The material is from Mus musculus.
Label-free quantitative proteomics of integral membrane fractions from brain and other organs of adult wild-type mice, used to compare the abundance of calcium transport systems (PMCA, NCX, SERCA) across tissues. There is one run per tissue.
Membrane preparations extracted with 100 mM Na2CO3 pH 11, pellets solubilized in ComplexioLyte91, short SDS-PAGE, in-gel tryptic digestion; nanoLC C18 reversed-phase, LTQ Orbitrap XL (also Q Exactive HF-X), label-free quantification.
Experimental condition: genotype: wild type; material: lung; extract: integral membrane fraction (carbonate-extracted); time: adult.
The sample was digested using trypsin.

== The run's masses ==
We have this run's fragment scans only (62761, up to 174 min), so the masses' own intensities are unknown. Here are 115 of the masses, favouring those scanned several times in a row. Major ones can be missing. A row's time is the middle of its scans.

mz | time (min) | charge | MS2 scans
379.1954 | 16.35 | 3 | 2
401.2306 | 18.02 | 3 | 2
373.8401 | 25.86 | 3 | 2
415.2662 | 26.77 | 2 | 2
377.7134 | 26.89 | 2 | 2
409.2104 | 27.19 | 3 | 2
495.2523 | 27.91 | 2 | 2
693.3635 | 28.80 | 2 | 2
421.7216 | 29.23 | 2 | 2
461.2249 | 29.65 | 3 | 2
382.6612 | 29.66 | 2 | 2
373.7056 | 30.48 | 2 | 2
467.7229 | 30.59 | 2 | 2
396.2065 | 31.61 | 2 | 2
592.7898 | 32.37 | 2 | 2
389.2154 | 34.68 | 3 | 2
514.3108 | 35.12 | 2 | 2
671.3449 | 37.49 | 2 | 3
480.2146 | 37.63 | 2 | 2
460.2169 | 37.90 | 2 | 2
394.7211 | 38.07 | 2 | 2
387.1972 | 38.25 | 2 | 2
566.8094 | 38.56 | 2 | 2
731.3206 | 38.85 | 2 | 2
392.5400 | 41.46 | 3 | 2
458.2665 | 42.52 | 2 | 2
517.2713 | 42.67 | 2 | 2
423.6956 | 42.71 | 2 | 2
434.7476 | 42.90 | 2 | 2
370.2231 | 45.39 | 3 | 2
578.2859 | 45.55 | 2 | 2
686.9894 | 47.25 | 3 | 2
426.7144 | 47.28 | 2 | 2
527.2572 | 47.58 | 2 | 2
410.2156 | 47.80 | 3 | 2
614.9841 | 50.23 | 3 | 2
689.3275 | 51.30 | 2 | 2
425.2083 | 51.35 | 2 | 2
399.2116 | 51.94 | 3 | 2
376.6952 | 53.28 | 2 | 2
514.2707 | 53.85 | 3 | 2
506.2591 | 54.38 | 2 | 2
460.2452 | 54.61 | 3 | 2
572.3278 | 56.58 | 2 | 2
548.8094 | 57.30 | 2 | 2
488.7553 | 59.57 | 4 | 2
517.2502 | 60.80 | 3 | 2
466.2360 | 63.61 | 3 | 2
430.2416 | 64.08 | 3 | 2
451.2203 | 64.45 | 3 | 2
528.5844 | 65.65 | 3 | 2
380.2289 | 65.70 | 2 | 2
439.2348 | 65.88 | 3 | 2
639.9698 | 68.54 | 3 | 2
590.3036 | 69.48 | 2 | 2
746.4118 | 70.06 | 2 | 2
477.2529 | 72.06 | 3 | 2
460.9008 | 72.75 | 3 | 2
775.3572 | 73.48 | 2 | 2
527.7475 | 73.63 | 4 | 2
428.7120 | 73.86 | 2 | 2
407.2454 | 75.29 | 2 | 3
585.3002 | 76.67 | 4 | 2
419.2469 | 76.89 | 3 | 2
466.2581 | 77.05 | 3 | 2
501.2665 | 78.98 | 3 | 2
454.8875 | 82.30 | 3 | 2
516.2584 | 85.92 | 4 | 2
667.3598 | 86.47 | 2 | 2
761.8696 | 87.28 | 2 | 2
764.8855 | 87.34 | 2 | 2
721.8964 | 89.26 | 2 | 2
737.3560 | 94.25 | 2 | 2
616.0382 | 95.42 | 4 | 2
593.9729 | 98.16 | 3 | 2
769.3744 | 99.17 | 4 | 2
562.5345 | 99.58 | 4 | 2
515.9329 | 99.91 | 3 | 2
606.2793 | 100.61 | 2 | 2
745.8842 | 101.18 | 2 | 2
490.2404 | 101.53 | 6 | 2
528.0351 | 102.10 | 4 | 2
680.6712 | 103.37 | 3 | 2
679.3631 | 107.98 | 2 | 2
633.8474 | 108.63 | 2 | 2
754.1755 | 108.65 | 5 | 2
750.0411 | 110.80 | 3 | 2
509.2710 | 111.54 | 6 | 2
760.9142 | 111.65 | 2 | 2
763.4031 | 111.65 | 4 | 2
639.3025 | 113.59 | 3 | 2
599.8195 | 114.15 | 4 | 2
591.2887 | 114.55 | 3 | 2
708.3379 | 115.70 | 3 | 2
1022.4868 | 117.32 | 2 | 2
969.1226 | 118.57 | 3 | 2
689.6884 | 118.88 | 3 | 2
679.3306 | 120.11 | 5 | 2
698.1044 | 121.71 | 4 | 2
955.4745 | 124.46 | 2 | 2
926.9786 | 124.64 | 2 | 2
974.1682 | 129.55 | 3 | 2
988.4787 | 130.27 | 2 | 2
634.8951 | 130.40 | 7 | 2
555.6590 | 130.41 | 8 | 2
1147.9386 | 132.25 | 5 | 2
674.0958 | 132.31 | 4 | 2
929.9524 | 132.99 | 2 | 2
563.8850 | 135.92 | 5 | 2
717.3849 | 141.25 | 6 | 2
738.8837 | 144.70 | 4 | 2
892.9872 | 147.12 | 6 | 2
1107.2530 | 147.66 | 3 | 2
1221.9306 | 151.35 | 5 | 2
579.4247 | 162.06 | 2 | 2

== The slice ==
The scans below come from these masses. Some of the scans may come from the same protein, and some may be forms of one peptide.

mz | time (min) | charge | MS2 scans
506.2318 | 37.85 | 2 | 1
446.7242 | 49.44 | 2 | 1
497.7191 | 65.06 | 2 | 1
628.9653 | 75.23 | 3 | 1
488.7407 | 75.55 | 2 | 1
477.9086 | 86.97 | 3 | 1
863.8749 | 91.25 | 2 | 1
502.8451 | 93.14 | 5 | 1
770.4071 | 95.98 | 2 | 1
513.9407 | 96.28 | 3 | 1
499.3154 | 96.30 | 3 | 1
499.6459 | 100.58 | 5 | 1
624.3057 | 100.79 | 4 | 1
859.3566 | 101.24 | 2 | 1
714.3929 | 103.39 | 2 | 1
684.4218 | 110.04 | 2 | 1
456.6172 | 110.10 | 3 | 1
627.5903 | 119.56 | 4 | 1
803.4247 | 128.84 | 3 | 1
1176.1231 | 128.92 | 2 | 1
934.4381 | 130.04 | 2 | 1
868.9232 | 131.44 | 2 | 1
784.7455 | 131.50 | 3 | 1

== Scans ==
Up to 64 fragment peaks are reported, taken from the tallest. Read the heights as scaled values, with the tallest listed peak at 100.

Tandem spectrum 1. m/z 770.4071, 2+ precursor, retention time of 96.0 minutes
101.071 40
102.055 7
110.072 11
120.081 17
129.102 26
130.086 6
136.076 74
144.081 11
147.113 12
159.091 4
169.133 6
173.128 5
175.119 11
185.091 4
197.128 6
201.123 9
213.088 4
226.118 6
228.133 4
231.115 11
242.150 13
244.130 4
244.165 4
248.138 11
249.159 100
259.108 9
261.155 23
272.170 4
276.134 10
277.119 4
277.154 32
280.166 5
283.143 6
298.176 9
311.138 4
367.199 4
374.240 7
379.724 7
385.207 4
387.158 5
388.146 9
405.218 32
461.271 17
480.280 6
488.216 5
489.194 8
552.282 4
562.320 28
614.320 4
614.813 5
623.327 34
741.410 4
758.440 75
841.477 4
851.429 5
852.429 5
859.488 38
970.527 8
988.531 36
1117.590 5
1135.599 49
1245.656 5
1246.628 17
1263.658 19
Candidates:
* YIQFETPVTSINK	confident
From: Flavin-containing monooxygenase 3 (Fmo3, P97501)
Matched peaks:
101.071 → imm(Q)
102.055 → imm(E)
120.081 → imm(F)
129.102 → y1-H2O
130.086 → y1-NH3
136.076 → imm(Y)
147.113 → y1
169.133 → int. PV-CO
173.128 → int. VT-CO
197.128 → int. PV
201.123 → int. VT
228.133 → int. IN
242.150 → int. IQ
244.130 → y2-NH3
248.138 → int. QF-CO
249.159 → a2
259.108 → int. FE-H2O
261.155 → y2
276.134 → int. QF
277.119 → int. FE
277.154 → b2
280.166 → int. TPV-H2O
298.176 → int. TPV
374.240 → y3
379.724 → y7++
385.207 → int. PVTS
405.218 → b3
461.271 → y4
552.282 → b4
562.320 → y5
623.327 → y11-H2O++
741.410 → y7-NH3
758.440 → y7
841.477 → y8-H2O
859.488 → y8
970.527 → y9-H2O
988.531 → y9
1117.590 → y10-H2O
1135.599 → y10
1245.656 → y11-H2O
1246.628 → y11-NH3
1263.658 → y11

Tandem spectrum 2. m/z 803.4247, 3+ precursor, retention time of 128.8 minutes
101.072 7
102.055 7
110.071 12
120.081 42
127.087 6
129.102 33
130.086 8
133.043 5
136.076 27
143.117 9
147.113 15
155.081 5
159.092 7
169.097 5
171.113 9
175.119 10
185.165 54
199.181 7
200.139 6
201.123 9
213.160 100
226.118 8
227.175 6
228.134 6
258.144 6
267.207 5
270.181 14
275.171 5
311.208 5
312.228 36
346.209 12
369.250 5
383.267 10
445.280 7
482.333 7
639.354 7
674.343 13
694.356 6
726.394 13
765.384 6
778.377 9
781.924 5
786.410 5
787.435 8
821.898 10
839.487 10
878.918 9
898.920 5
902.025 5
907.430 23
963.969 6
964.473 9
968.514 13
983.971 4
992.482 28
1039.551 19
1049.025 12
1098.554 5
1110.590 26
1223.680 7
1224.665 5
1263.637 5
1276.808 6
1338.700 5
Candidates:
* VLVIGLGNSGC(+57.02)DIAAELSH(+57.02)VAQK	fairly confident
From: Flavin-containing monooxygenase 3 (Fmo3, P97501)
Matched peaks:
101.072 → imm(Q)
102.055 → imm(E)
110.071 → imm(H)
129.102 → y1-H2O
130.086 → y1-NH3
133.043 → imm(C(cam))
143.117 → int. IG-CO
147.113 → y1
171.113 → int. IG
185.165 → a2
201.123 → int. LS
213.160 → b2
228.134 → int. GLG
258.144 → y2-NH3
270.181 → int. VIG
275.171 → y2
312.228 → b3
346.209 → y3
383.267 → int. LVIG
445.280 → y4
482.333 → b5
639.354 → y5
726.394 → y6
778.377 → y14++
821.898 → y15++
878.918 → y16++
898.920 → y17-NH3++
907.430 → y17++
963.969 → y18++
964.473 → y18++ iso1
968.514 → y8
983.971 → y19-NH3++
992.482 → y19++
1039.551 → y9
1049.025 → y20++
1098.554 → y21++
1110.590 → y10
1223.680 → y11
1338.700 → y12

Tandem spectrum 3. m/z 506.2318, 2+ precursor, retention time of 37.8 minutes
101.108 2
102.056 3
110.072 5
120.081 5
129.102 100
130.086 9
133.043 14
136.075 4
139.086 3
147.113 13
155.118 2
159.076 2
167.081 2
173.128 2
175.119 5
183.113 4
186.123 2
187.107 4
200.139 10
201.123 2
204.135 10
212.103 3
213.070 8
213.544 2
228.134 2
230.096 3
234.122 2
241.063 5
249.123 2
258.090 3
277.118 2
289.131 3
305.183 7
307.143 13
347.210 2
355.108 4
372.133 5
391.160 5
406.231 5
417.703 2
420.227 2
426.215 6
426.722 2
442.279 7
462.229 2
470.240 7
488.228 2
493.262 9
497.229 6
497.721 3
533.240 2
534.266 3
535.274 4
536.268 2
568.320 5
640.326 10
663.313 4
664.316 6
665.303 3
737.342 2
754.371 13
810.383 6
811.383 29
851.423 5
Candidates:
* C(+57.02)PNFSTTGK	confident
From: Flavin-containing monooxygenase 3 (Fmo3, P97501)
Matched peaks:
101.108 → imm(K)
120.081 → imm(F)
129.102 → y1-H2O
130.086 → y1-NH3
133.043 → a1
147.113 → y1
186.123 → y2-H2O
187.107 → y2-NH3
204.135 → y2
230.096 → a2
258.090 → b2
305.183 → y3
355.108 → b3-NH3
372.133 → b3
406.231 → y4
417.703 → y8-NH3++
426.215 → y8++
493.262 → y5
497.229 → precursor-H2O++
497.721 → precursor-NH3++
640.326 → y6
737.342 → y7-NH3
754.371 → y7
851.423 → y8

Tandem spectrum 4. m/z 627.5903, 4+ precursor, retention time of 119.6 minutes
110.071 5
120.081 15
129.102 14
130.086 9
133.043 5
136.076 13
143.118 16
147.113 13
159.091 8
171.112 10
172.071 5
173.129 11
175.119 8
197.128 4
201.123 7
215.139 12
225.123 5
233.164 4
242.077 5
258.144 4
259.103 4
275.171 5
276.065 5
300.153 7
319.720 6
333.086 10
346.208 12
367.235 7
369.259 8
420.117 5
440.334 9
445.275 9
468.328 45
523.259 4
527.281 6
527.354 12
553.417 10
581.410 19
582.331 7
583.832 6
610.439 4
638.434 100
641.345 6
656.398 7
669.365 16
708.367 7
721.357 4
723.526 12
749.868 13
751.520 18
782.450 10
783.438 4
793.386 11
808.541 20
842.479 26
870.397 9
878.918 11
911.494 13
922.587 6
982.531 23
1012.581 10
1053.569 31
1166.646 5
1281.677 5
Relative to scan 2, the neutral mass is about 99.08 Da heavier. The peaks in common include that scan's y1, y2, y3 and y4. Moved by the same mass: that scan's b5 to 581.410.
Candidates:
* RVLVIGLGNSGC(+57.02)DIAAELSHVAQK	confident
From: Flavin-containing monooxygenase 3 (Fmo3, P97501)
Matched peaks:
110.071 → imm(H)
120.081 → b2-NH3++
129.102 → y1-H2O
130.086 → y1-NH3
133.043 → imm(C(cam))
143.118 → int. IG-CO
147.113 → y1
171.112 → int. IG
172.071 → int. GN
173.129 → int. LS-CO
201.123 → int. LS
258.144 → y2-NH3
259.103 → int. GNS
275.171 → y2
276.065 → int. C(+57.02)D
319.720 → b6++
333.086 → int. GC(+57.02)D
346.208 → y3
369.259 → b3
420.117 → int. SGC(+57.02)D
440.334 → a4
445.275 → y4
468.328 → b4
527.281 → y10++
553.417 → a5
581.410 → b5
582.331 → y5
583.832 → y11++
610.439 → a6
638.434 → b6
641.345 → y12++
669.365 → y6
721.357 → y13++
723.526 → a7
749.868 → y14++
751.520 → b7
782.450 → y7
793.386 → y15++
808.541 → b8
870.397 → y17-NH3++
878.918 → y17++
911.494 → y8
922.587 → b9
982.531 → y9
1053.569 → y10
1166.646 → y11
1281.677 → y12
Further peaks fit a co-eluting peptide: ELGIWEPLAVK (2+), giving b3 300.153, y5 527.354, y6 656.398, y7 842.479, y9 1012.581

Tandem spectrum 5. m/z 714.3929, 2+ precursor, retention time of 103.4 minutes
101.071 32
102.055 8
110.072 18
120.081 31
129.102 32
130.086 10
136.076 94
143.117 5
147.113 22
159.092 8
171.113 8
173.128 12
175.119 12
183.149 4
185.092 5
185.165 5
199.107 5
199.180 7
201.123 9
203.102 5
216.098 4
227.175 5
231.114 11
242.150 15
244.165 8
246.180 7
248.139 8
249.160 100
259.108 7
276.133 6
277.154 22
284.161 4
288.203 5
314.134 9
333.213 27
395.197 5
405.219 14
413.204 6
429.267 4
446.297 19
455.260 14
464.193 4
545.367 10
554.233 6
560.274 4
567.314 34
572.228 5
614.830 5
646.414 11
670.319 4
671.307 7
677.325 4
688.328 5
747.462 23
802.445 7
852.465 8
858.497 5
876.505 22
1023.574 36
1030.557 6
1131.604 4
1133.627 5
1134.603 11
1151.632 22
Candidates:
* YIQFETLVSSIK	confident
From: a variant or close relative of Flavin-containing monooxygenase 3 (Fmo3, P97501)
Matched peaks:
101.071 → imm(Q)
102.055 → imm(E)
120.081 → imm(F)
129.102 → y1-H2O
130.086 → y1-NH3
136.076 → imm(Y)
147.113 → y1
173.128 → int. SI-CO
201.123 → int. SI
242.150 → int. IQ
248.139 → int. QF-CO
249.160 → a2
276.133 → int. QF
277.154 → b2
567.314 → y10-H2O++
646.414 → y6
747.462 → y7
858.497 → y8-H2O
876.505 → y8
1023.574 → y9
1133.627 → y10-H2O
1134.603 → y10-NH3
1151.632 → y10

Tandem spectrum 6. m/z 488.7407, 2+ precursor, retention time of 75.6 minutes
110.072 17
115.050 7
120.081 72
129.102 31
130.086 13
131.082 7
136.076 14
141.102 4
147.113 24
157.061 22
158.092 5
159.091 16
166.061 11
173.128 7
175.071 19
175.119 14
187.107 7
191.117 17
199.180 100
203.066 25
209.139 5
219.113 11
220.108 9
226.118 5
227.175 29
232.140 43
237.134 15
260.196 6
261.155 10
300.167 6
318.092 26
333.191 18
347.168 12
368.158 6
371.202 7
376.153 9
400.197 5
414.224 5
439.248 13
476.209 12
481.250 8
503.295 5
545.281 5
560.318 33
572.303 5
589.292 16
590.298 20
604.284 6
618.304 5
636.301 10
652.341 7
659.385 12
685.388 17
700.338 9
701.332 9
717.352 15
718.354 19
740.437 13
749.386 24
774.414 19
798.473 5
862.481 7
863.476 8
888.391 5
Candidates:
* SDDVGGLWK	confident
From: Flavin-containing monooxygenase 3 (Fmo3, P97501)
Matched peaks:
129.102 → y1-H2O
130.086 → y1-NH3
147.113 → y1
159.091 → imm(W)
175.071 → a2
203.066 → b2
318.092 → b3
333.191 → y2
503.295 → y4
560.318 → y5
659.385 → y6
774.414 → y7

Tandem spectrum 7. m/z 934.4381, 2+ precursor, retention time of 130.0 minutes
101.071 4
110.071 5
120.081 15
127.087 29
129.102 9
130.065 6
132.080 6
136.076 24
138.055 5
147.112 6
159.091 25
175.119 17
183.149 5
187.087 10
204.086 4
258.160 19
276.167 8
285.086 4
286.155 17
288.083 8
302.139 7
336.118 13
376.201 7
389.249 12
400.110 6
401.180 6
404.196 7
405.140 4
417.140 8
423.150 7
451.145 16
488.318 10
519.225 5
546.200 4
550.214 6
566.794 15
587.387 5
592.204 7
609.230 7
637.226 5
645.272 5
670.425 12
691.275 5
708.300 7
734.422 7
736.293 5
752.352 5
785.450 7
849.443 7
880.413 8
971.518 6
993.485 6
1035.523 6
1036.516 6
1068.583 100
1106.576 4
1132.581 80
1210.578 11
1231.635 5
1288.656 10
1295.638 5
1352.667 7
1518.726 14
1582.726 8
Candidates:
* VWDDGYPWDM(+15.99)VVLTR	confident
From: Flavin-containing monooxygenase 3 (Fmo3, P97501)
Matched peaks:
136.076 → imm(Y)
159.091 → imm(W)
175.119 → y1
258.160 → a2
276.167 → y2
286.155 → b2
288.083 → int. DDG
336.118 → int. DGY
389.249 → y3
401.180 → b3
417.140 → int. WDD
451.145 → int. DDGY
488.318 → y4
546.200 → int. PWDM(+15.99)
566.794 → y9++
587.387 → y5
645.272 → int. PWDM(+15.99)V
670.425 → y6-CH4SO
708.300 → a6
734.422 → y6
736.293 → b6
785.450 → y7-CH4SO
849.443 → y7
1035.523 → y8
1068.583 → y9-CH4SO
1132.581 → y9
1295.638 → y10
1352.667 → y11
1518.726 → y13-CH4SO
1582.726 → y13

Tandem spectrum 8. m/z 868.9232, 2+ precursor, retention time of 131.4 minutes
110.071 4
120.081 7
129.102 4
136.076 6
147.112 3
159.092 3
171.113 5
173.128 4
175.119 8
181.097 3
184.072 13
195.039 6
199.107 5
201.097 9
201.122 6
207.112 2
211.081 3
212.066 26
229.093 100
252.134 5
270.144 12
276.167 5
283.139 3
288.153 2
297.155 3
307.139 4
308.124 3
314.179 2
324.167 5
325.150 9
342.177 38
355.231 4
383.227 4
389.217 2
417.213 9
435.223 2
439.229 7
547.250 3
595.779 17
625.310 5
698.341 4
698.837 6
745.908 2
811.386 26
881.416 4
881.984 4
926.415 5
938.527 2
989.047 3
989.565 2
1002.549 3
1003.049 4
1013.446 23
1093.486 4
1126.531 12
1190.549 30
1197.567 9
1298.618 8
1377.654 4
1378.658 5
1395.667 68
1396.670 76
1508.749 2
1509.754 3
Candidates:
* NNLPTAISDWWYTR	confident
From: Flavin-containing monooxygenase 3 (Fmo3, P97501)
Matched peaks:
136.076 → imm(Y)
159.092 → imm(W)
171.113 → int. PT-CO
173.128 → int. IS-CO
175.119 → y1
181.097 → int. PT-H2O
199.107 → int. PT
201.097 → a2
201.122 → int. IS
211.081 → b2-H2O
212.066 → b2-NH3
229.093 → b2
252.134 → int. PTA-H2O
270.144 → int. PTA
276.167 → y2
314.179 → a3
324.167 → b3-H2O
325.150 → b3-NH3
342.177 → b3
383.227 → int. LPTA
439.229 → b4
625.310 → y4
698.341 → y11++
698.837 → y11++ iso1
811.386 → y5
926.415 → y6
1013.446 → y7
1126.531 → y8
1197.567 → y9
1298.618 → b11
1377.654 → y11-H2O
1378.658 → y11-H2O iso1
1395.667 → y11
1396.670 → y11 iso1
1508.749 → y12
1509.754 → y12 iso1

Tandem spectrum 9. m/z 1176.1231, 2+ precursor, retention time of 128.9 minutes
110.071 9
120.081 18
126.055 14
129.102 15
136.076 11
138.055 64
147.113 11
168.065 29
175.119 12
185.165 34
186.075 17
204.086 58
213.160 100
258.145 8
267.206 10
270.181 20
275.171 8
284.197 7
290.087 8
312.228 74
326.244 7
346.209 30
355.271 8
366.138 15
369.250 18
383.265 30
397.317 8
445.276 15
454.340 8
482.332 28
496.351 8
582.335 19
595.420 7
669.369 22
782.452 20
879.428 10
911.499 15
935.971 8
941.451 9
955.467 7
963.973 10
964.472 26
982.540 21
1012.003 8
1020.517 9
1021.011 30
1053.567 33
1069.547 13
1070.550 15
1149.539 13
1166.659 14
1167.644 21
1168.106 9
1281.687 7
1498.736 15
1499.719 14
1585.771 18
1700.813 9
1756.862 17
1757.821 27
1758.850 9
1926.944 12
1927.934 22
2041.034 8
Against scan 2, this peptide measures about 57.02 Da lighter. Shared peaks include that scan's b2, b3, b5, y1, y2, y3 and y4. Shifted by that mass: scan 2's y5 to 582.335, y6 to 669.369, y8 to 911.499, y9 to 982.540, y10 to 1053.567.
Candidates:
* VLVIGLGNSGC(+57.02)DIAAELSHVAQK	confident
From: Flavin-containing monooxygenase 3 (Fmo3, P97501)
Matched peaks:
110.071 → imm(H)
129.102 → y1-H2O
147.113 → y1
185.165 → a2
213.160 → b2
258.145 → y2-NH3
270.181 → int. VIG
275.171 → y2
284.197 → int. IGL
312.228 → b3
326.244 → int. LVI
346.209 → y3
383.265 → int. LVIG
445.276 → y4
454.340 → a5
482.332 → b5
582.335 → y5
595.420 → b6
669.369 → y6
782.452 → y7
911.499 → y8
955.467 → y19-NH3++
963.973 → y19++
982.540 → y9
1012.003 → y20-NH3++
1020.517 → y20++
1053.567 → y10
1070.550 → b11
1166.659 → y11
1281.687 → y12
1498.736 → y14
1585.771 → y15
1756.862 → y17
1926.944 → y19
1927.934 → y19 iso1

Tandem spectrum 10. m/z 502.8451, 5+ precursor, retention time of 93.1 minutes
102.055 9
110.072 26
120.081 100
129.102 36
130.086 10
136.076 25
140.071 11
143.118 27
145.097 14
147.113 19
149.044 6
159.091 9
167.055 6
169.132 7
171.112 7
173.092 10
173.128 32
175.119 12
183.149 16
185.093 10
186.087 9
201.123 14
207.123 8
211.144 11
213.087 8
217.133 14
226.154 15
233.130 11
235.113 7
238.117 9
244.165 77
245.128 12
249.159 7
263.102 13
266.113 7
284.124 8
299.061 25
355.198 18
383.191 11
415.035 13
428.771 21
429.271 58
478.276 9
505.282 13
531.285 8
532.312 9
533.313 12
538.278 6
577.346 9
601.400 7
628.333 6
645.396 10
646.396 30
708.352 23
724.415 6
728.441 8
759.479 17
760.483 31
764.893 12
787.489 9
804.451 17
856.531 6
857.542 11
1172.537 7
Candidates:
* ETAVFDATM(+15.99)IC(+57.02)SGHHIFPHVPK	fairly confident
From: Flavin-containing monooxygenase 3 (Fmo3, P97501)
Matched peaks:
102.055 → a1
110.072 → imm(H)
120.081 → imm(F)
129.102 → y1-H2O
130.086 → y1-NH3
147.113 → y1
213.087 → b2-H2O
226.154 → y2-H2O
244.165 → y2
284.124 → b3-H2O
383.191 → b4-H2O
577.346 → y5
628.333 → y11++
708.352 → y12++
724.415 → y6
764.893 → y13++

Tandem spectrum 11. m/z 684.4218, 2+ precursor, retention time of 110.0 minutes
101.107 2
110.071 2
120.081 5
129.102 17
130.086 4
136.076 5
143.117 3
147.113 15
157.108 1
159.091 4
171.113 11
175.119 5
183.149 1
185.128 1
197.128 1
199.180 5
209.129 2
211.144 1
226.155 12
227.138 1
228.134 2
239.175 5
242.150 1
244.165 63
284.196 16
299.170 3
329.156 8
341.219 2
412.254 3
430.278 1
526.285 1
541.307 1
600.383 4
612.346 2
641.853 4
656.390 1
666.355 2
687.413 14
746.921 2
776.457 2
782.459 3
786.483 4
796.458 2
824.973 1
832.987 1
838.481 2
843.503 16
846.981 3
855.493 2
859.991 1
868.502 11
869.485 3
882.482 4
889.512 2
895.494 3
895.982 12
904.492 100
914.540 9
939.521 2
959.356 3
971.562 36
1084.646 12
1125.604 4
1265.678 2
Candidates:
* VAIIGAGVSGLAAIR	confident
From: Flavin-containing monooxygenase 3 (Fmo3, P97501)
Matched peaks:
143.117 → a2
157.108 → y1-H2O
171.113 → b2
175.119 → y1
228.134 → int. AGV
242.150 → int. IGA
284.196 → b3
299.170 → int. IGAG
430.278 → y4
600.383 → y6
687.413 → y7
786.483 → y8
843.503 → y9
914.540 → y10
971.562 → y11
1084.646 → y12

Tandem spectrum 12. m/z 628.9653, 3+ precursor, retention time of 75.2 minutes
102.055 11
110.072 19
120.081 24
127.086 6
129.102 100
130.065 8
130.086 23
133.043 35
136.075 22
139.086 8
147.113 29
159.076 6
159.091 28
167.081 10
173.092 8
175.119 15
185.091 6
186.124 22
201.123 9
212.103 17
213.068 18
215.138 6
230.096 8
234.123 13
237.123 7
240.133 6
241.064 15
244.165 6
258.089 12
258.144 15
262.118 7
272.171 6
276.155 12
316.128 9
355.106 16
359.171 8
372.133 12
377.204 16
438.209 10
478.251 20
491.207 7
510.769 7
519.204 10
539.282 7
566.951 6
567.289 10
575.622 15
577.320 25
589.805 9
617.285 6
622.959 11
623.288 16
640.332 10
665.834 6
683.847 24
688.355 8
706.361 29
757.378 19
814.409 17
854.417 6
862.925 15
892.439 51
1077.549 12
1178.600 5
Against scan 3, the neutral mass is about 873.43 Da heavier. The peaks in common include that scan's b2, b3 and y1. Moved by the same mass, divided by the ion's charge: scan 3's y2 to 1077.549 (y9 here), y3 to 1178.600 (y10 here), y8++ to 862.925 (y15++ here).
Candidates:
* C(+57.02)PNFSTTGKWEVTTEK	confident
From: Flavin-containing monooxygenase 3 (Fmo3, P97501)
Matched peaks:
102.055 → imm(E)
120.081 → imm(F)
129.102 → y1-H2O
130.086 → y1-NH3
133.043 → a1
147.113 → y1
159.076 → int. TG
159.091 → imm(W)
186.124 → int. GK
201.123 → int. VT
212.103 → int. PN
230.096 → a2
234.123 → int. NF-CO
258.089 → b2
258.144 → y2-H2O
262.118 → int. NF
276.155 → y2
316.128 → int. WE
355.106 → b3-NH3
359.171 → int. PNF
372.133 → b3
377.204 → y3
438.209 → y7-NH3++
478.251 → y4
491.207 → a4
510.769 → y8++
519.204 → b4
539.282 → y9++
575.622 → y15+++
577.320 → y5
589.805 → y10++
622.959 → precursor-H2O+++
623.288 → precursor-NH3+++
640.332 → y11++
683.847 → y12++
688.355 → y6-H2O
706.361 → y6
757.378 → y13++
814.409 → y14++
854.417 → y15-NH3++
862.925 → y15++
892.439 → y7
1077.549 → y9
1178.600 → y10

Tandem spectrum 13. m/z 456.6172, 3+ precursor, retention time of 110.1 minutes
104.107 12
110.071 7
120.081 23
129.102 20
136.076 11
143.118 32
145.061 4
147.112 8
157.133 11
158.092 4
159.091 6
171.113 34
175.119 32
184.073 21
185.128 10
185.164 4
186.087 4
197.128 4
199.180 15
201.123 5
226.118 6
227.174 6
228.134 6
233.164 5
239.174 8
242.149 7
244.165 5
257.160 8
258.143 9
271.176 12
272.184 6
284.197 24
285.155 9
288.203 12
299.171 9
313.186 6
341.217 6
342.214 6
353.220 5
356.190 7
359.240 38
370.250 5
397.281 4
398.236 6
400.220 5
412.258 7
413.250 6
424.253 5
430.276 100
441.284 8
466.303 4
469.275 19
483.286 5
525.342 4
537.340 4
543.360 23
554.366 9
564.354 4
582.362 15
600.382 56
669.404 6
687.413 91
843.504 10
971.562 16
The same neutral mass as scan 11, at another charge and at about the same time. The peaks in common include scan 11's b2, b3, y1, y4, y6, y7, y9 and y11.
Candidates:
* VAIIGAGVSGLAAIR	confident
From: Flavin-containing monooxygenase 3 (Fmo3, P97501)
Matched peaks:
143.118 → a2
145.061 → int. SG
157.133 → int. AI-CO
158.092 → y1-NH3
171.113 → b2
175.119 → y1
185.128 → int. AI
186.087 → int. GAG
199.180 → int. II-CO
227.174 → int. II
228.134 → int. AGV
242.149 → int. IGA
258.143 → int. SGL
271.176 → y2-NH3
272.184 → y5++
284.197 → b3
285.155 → int. GAGV
288.203 → y2
299.171 → int. IGAG
313.186 → int. GLAA
342.214 → y3-NH3
359.240 → y3
397.281 → b4
413.250 → y4-NH3
430.276 → y4
525.342 → b6
543.360 → y5
554.366 → a7
564.354 → b7-H2O
582.362 → b7
600.382 → y6
669.404 → y7-H2O
687.413 → y7
843.504 → y9
971.562 → y11

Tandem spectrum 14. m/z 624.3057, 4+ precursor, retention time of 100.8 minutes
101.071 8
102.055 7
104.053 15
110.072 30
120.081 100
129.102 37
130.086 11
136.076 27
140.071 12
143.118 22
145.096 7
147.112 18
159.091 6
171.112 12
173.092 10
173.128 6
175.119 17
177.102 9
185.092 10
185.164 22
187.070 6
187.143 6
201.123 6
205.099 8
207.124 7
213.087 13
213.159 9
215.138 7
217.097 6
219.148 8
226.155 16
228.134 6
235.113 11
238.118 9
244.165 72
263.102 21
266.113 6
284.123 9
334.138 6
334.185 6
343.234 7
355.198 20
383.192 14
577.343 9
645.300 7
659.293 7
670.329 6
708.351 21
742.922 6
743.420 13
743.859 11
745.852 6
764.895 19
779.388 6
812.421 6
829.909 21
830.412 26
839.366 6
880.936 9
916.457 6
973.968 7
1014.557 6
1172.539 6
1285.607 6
Against scan 10, this peptide measures about 16.00 Da lighter. The peaks in common include scan 10's y1, y2, y5, y12++ and y13++.
Candidates:
* ETAVFDATMIC(+57.02)SGHHIFPHVPK	fairly confident
From: Flavin-containing monooxygenase 3 (Fmo3, P97501)
Matched peaks:
102.055 → a1
104.053 → imm(M)
110.072 → imm(H)
120.081 → imm(F)
129.102 → y1-H2O
130.086 → y1-NH3
143.118 → int. AV-CO
145.096 → int. TA-CO
147.112 → y1
171.112 → int. AV
173.092 → int. TA
187.070 → int. DA
213.087 → b2-H2O
226.155 → y2-H2O
244.165 → y2
263.102 → int. FD
284.123 → b3-H2O
334.138 → int. FDA
334.185 → int. PHV
343.234 → y3
383.192 → b4-H2O
577.343 → y5
708.351 → y12++
764.895 → y13++
830.412 → y14++
880.936 → y15++
916.457 → y16++
973.968 → y17++

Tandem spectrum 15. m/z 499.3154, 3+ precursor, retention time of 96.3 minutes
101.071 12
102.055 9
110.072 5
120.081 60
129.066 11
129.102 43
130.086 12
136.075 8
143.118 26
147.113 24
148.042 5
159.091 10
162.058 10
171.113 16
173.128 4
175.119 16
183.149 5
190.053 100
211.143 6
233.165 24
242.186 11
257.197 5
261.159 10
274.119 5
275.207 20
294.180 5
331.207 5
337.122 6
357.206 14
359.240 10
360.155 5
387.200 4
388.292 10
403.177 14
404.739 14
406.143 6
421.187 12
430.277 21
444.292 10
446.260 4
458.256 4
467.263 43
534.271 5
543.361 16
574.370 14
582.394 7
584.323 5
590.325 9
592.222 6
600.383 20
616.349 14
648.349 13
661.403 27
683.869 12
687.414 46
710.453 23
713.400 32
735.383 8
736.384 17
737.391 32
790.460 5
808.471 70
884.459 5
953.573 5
Relative to scan 13, this peptide measures about 128.09 Da heavier. Recurring here: that scan's y1, y3, y4, y5, y6 and y7. Shifted by that mass: that scan's b7 to 710.453 (b8 here).
Candidates:
* KVAIIGAGVSGLAAIR	confident
From: Flavin-containing monooxygenase 3 (Fmo3, P97501)
Matched peaks:
175.119 → y1
211.143 → b2-NH3
359.240 → y3
430.277 → y4
543.361 → y5
582.394 → b6
600.383 → y6
687.414 → y7
710.453 → b8
953.573 → b11

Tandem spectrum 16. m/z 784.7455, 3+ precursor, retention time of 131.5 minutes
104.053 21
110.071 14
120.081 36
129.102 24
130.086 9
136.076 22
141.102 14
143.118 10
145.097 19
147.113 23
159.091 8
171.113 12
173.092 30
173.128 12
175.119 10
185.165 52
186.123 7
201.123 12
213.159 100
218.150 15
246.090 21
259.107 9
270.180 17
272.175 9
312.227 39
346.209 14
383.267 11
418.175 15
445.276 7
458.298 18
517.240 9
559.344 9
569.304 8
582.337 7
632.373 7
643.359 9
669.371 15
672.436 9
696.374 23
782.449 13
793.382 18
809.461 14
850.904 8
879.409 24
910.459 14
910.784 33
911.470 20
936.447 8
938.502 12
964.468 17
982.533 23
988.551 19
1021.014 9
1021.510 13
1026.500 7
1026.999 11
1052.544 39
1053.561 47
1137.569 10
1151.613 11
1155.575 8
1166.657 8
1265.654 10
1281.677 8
Relative to scan 9, the neutral mass is about 0.98 Da heavier. Recurring here: scan 9's y4, y5, y6, y7, y9, y10, y11 and y12. Shifted by that mass, divided by the ion's charge: that scan's y19++ to 964.468, y20++ to 1021.014.
Candidates:
* VLVIGLGN(+0.98)SGC(+57.02)DIAAELSHVAQK	confident
From: Flavin-containing monooxygenase 3 (Fmo3, P97501)
Matched peaks:
110.071 → imm(H)
129.102 → y1-H2O
130.086 → y1-NH3
143.118 → int. IG-CO
147.113 → y1
171.113 → int. IG
173.128 → int. LS-CO
185.165 → a2
201.123 → int. LS
213.159 → b2
270.180 → int. VIG
312.227 → b3
346.209 → y3
383.267 → int. LVIG
445.276 → y4
582.337 → y5
669.371 → y6
782.449 → y7
793.382 → y15++
850.904 → y16++
879.409 → y17++
964.468 → y19++
982.533 → y9
1021.014 → y20++
1021.510 → y20++ iso1
1053.561 → y10
1166.657 → y11
1281.677 → y12

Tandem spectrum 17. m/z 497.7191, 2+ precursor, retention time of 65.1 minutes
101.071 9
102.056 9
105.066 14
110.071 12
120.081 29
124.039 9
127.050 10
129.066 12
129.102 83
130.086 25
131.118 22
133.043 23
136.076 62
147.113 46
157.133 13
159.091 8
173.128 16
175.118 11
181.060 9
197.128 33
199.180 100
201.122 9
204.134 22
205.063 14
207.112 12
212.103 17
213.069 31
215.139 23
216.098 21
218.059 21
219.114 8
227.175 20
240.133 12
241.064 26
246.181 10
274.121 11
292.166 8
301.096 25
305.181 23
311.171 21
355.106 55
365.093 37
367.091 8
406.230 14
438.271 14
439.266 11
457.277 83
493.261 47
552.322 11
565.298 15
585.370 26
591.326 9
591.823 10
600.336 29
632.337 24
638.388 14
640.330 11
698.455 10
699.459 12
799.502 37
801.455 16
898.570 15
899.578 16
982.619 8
Compared with scan 3, the neutral mass is about 17.03 Da lighter. Shared peaks include scan 3's y1, y2, y3, y4, y5 and y6. Moved by the same mass: scan 3's b2 to 241.064, b3 to 355.106.
Candidates:
* C(+39.99)PNFSTTGK	leaning
From: Flavin-containing monooxygenase 3 (Fmo3, P97501), if the peptide is right
Matched peaks:
120.081 → imm(F)
129.102 → y1-H2O
130.086 → y1-NH3
147.113 → y1
204.134 → y2
213.069 → a2
241.064 → b2
305.181 → y3
355.106 → b3
406.230 → y4
493.261 → y5
640.330 → y6

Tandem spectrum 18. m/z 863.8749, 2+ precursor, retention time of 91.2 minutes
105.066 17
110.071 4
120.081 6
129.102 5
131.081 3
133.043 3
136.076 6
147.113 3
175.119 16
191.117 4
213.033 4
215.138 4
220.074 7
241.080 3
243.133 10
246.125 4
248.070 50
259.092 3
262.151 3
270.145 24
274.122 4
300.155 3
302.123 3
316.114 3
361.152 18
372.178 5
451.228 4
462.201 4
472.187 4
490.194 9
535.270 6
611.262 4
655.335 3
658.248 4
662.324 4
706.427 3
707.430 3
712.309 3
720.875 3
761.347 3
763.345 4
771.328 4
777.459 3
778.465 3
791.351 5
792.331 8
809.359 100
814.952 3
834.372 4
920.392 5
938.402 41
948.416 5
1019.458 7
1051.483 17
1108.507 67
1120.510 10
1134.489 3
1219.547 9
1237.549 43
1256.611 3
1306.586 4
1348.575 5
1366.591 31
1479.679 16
Candidates:
* SC(+57.02)LEEGLEPTC(+57.02)FER	confident
From: Flavin-containing monooxygenase 3 (Fmo3, P97501)
Matched peaks:
120.081 → imm(F)
133.043 → imm(C(cam))
175.119 → y1
215.138 → int. LE-CO
220.074 → a2
241.080 → int. EE-H2O
243.133 → int. LE
246.125 → int. C(+57.02)L-CO
248.070 → b2
259.092 → int. EE
274.122 → int. C(+57.02)L
300.155 → int. EGL
316.114 → int. EEG
361.152 → b3
372.178 → int. LEE
451.228 → y3
462.201 → a4
472.187 → b4-H2O
490.194 → b4
611.262 → y4
658.248 → b6-H2O
712.309 → y5
771.328 → b7-H2O
791.351 → y6-H2O
792.331 → y6-NH3
809.359 → y6
920.392 → y7-H2O
938.402 → y7
1051.483 → y8
1108.507 → y9
1219.547 → y10-H2O
1237.549 → y10
1348.575 → y11-H2O
1366.591 → y11
1479.679 → y12

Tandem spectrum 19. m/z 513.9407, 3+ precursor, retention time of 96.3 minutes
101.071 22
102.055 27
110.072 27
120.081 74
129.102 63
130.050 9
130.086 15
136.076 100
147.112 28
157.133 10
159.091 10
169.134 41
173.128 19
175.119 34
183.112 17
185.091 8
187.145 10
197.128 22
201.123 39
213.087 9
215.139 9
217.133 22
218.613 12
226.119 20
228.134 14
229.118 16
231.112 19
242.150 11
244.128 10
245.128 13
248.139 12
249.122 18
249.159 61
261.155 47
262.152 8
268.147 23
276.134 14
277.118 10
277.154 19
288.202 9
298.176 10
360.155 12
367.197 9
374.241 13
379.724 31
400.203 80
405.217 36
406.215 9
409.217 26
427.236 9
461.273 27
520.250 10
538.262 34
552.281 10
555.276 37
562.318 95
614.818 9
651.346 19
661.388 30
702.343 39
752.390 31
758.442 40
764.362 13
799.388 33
The same neutral mass as scan 1, at another charge and at about the same time. Shared peaks include that scan's b4, y1, y2, y3, y4, y5, y7 and y7++.
Candidates:
* YIQFETPVTSINK	confident
From: Flavin-containing monooxygenase 3 (Fmo3, P97501)
Matched peaks:
101.071 → imm(Q)
102.055 → imm(E)
120.081 → imm(F)
129.102 → y1-H2O
130.086 → y1-NH3
136.076 → imm(Y)
147.112 → y1
169.134 → int. PV-CO
173.128 → int. VT-CO
183.112 → int. VT-H2O
197.128 → int. PV
201.123 → int. VT
228.134 → int. IN
242.150 → int. IQ
244.128 → y2-NH3
248.139 → int. QF-CO
249.159 → a2
261.155 → y2
276.134 → int. QF
277.154 → b2
298.176 → int. TPV
374.241 → y3
379.724 → y7++
405.217 → b3
461.273 → y4
552.281 → b4
562.318 → y5
661.388 → y6
758.442 → y7
764.362 → b6-H2O
Further peaks fit a co-eluting peptide: EFTLEFSR (2+), giving y1 175.119, y2 262.152, b2 277.118, y3 409.217, y4 538.262, y5 651.346, y6 752.390

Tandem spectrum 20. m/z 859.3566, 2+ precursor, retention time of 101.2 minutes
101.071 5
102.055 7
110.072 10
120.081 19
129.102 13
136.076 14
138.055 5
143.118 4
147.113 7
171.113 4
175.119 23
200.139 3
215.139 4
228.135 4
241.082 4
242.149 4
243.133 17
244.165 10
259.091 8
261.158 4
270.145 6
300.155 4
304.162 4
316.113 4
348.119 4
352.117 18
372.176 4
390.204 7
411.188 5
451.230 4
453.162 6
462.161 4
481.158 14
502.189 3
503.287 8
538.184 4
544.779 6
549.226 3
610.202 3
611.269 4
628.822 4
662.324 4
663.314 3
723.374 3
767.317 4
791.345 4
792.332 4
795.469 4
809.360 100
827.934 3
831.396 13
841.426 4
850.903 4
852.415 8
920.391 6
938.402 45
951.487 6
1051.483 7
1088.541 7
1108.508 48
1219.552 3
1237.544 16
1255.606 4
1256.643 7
Compared with scan 18, this peptide measures about 9.04 Da lighter. Shared peaks include scan 18's y1, y3, y6, y7, y8, y9 and y10. Shifted by that mass: that scan's b3 to 352.117, b4 to 481.158.
Candidates:
* SC(+47.98)LEEGLEPTC(+57.02)FER	fairly confident
From: Flavin-containing monooxygenase 3 (Fmo3, P97501)
Matched peaks:
102.055 → imm(E)
120.081 → imm(F)
143.118 → int. GL-CO
171.113 → int. GL
175.119 → y1
215.139 → int. LE-CO
241.082 → int. EE-H2O
243.133 → int. LE
259.091 → int. EE
300.155 → int. EGL
304.162 → y2
316.113 → int. EEG
352.117 → b3
372.176 → int. LEE
451.230 → y3
453.162 → a4
481.158 → b4
610.202 → b5
791.345 → y6-H2O
792.332 → y6-NH3
809.360 → y6
920.391 → y7-H2O
938.402 → y7
1051.483 → y8
1108.508 → y9
1237.544 → y10

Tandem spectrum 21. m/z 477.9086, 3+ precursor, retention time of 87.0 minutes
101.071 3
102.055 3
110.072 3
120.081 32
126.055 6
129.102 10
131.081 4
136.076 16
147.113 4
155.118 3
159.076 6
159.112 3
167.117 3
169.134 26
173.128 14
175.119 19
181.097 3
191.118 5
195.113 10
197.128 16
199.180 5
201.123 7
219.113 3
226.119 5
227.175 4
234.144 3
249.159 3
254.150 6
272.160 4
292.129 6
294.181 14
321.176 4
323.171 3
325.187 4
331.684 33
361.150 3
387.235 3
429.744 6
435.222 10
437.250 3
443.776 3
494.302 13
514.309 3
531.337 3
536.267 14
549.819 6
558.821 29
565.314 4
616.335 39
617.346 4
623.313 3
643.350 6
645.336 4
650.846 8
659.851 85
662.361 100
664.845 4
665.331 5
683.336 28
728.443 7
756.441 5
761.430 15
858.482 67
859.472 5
Candidates:
* ASIYQSVFTNSSK	confident
From: Flavin-containing monooxygenase 3 (Fmo3, P97501)
Matched peaks:
101.071 → imm(Q)
120.081 → imm(F)
129.102 → y1-H2O
131.081 → a2
136.076 → imm(Y)
147.113 → y1
159.076 → b2
234.144 → y2
254.150 → b3-H2O
272.160 → b3
321.176 → y3
435.222 → b4
536.267 → y5
683.336 → y6

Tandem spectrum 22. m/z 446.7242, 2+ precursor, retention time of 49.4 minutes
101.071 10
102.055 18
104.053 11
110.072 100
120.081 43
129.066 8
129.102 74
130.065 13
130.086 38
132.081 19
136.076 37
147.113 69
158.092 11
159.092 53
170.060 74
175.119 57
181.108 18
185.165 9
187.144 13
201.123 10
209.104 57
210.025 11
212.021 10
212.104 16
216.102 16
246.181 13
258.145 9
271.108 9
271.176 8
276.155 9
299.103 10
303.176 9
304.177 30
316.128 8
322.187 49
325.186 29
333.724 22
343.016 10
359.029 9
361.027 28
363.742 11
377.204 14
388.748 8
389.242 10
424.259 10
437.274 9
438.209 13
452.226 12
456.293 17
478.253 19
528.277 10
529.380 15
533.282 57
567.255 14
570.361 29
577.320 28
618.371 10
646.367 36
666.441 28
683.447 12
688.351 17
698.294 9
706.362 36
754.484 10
Compared with scan 12, the neutral mass is about 992.44 Da lighter. Shared peaks include scan 12's y1, y2, y3, y4, y5 and y6.
Candidates:
* WEVTTEK	confident
From: Flavin-containing monooxygenase 3 (Fmo3, P97501)
Matched peaks:
102.055 → imm(E)
129.102 → y1-H2O
130.086 → y1-NH3
147.113 → y1
159.092 → imm(W)
258.145 → y2-H2O
276.155 → y2
316.128 → b2
377.204 → y3
438.209 → precursor-NH3++
478.253 → y4
577.320 → y5
688.351 → y6-H2O
706.362 → y6
Further peaks fit a co-eluting peptide: HAIPNLVK (2+), giving b2 209.104, y2 246.181, b3 322.187, b5 533.282, y5 570.361, b6 646.367, y6 683.447, y7 754.484

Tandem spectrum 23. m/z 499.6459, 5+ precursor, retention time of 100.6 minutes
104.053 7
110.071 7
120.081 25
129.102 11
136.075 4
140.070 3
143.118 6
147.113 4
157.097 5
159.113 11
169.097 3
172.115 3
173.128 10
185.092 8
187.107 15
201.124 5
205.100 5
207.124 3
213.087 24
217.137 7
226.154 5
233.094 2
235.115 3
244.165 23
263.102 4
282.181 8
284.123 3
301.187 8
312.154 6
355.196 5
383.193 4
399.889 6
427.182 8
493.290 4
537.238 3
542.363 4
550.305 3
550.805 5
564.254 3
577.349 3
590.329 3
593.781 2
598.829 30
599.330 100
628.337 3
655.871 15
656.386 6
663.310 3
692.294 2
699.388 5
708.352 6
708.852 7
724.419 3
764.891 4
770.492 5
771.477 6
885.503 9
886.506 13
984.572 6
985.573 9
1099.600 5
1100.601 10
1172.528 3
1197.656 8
The same neutral mass as scan 14, in a different charge state and at about the same time. The peaks in common include scan 14's y1, y2, y5, y12++ and y13++.
Candidates:
* ETAVFDATMIC(+57.02)SGHHIFPHVPK	fairly confident
From: Flavin-containing monooxygenase 3 (Fmo3, P97501)
Matched peaks:
104.053 → imm(M)
110.071 → imm(H)
120.081 → imm(F)
129.102 → y1-H2O
147.113 → y1
213.087 → b2-H2O
226.154 → y2-H2O
244.165 → y2
284.123 → b3-H2O
383.193 → b4-H2O
577.349 → y5
628.337 → y11++
663.310 → b6
708.352 → y12++
708.852 → y12++ iso1
724.419 → y6
764.891 → y13++
Further peaks fit a co-eluting peptide: VSLPDVDLDLKGPK (3+), giving b2 187.107, y3 301.187, y5 542.363, y8 885.503, y9 984.572, y10 1099.600

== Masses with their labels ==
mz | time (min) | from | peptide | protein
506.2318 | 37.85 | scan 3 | C(+57.02)PNFSTTGK | Fmo3
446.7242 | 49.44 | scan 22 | WEVTTEK | Fmo3
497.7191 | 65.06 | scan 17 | C(+39.99)PNFSTTGK (uncertain) | Fmo3, if the peptide is right
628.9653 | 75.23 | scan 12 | C(+57.02)PNFSTTGKWEVTTEK | Fmo3
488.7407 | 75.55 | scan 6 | SDDVGGLWK | Fmo3
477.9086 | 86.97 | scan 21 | ASIYQSVFTNSSK | Fmo3
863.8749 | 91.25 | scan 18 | SC(+57.02)LEEGLEPTC(+57.02)FER | Fmo3
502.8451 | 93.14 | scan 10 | ETAVFDATM(+15.99)IC(+57.02)SGHHIFPHVPK | Fmo3
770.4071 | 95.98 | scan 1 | YIQFETPVTSINK | Fmo3
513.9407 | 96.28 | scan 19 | YIQFETPVTSINK | Fmo3
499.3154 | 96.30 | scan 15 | KVAIIGAGVSGLAAIR | Fmo3
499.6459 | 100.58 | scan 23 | ETAVFDATMIC(+57.02)SGHHIFPHVPK | Fmo3
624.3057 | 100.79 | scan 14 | ETAVFDATMIC(+57.02)SGHHIFPHVPK | Fmo3
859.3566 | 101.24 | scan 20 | SC(+47.98)LEEGLEPTC(+57.02)FER | Fmo3
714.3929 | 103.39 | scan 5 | YIQFETLVSSIK | a variant or close relative of Fmo3
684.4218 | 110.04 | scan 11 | VAIIGAGVSGLAAIR | Fmo3
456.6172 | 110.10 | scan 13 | VAIIGAGVSGLAAIR | Fmo3
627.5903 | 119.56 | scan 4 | RVLVIGLGNSGC(+57.02)DIAAELSHVAQK | Fmo3
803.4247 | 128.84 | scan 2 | VLVIGLGNSGC(+57.02)DIAAELSH(+57.02)VAQK | Fmo3
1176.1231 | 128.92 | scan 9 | VLVIGLGNSGC(+57.02)DIAAELSHVAQK | Fmo3
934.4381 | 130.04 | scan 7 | VWDDGYPWDM(+15.99)VVLTR | Fmo3
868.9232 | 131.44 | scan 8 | NNLPTAISDWWYTR | Fmo3
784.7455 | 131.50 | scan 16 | VLVIGLGN(+0.98)SGC(+57.02)DIAAELSHVAQK | Fmo3

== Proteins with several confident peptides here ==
- Scans 1, 2, 3, 4, 5, 6, 7, 8, 9, 10, 11, 12, 13, 14, 15, 16, 18, 19, 20, 21, 22 and 23: 15 peptides of Flavin-containing monooxygenase 3 (Fmo3, P97501) or of its close relatives. Scan 17 may belong here too.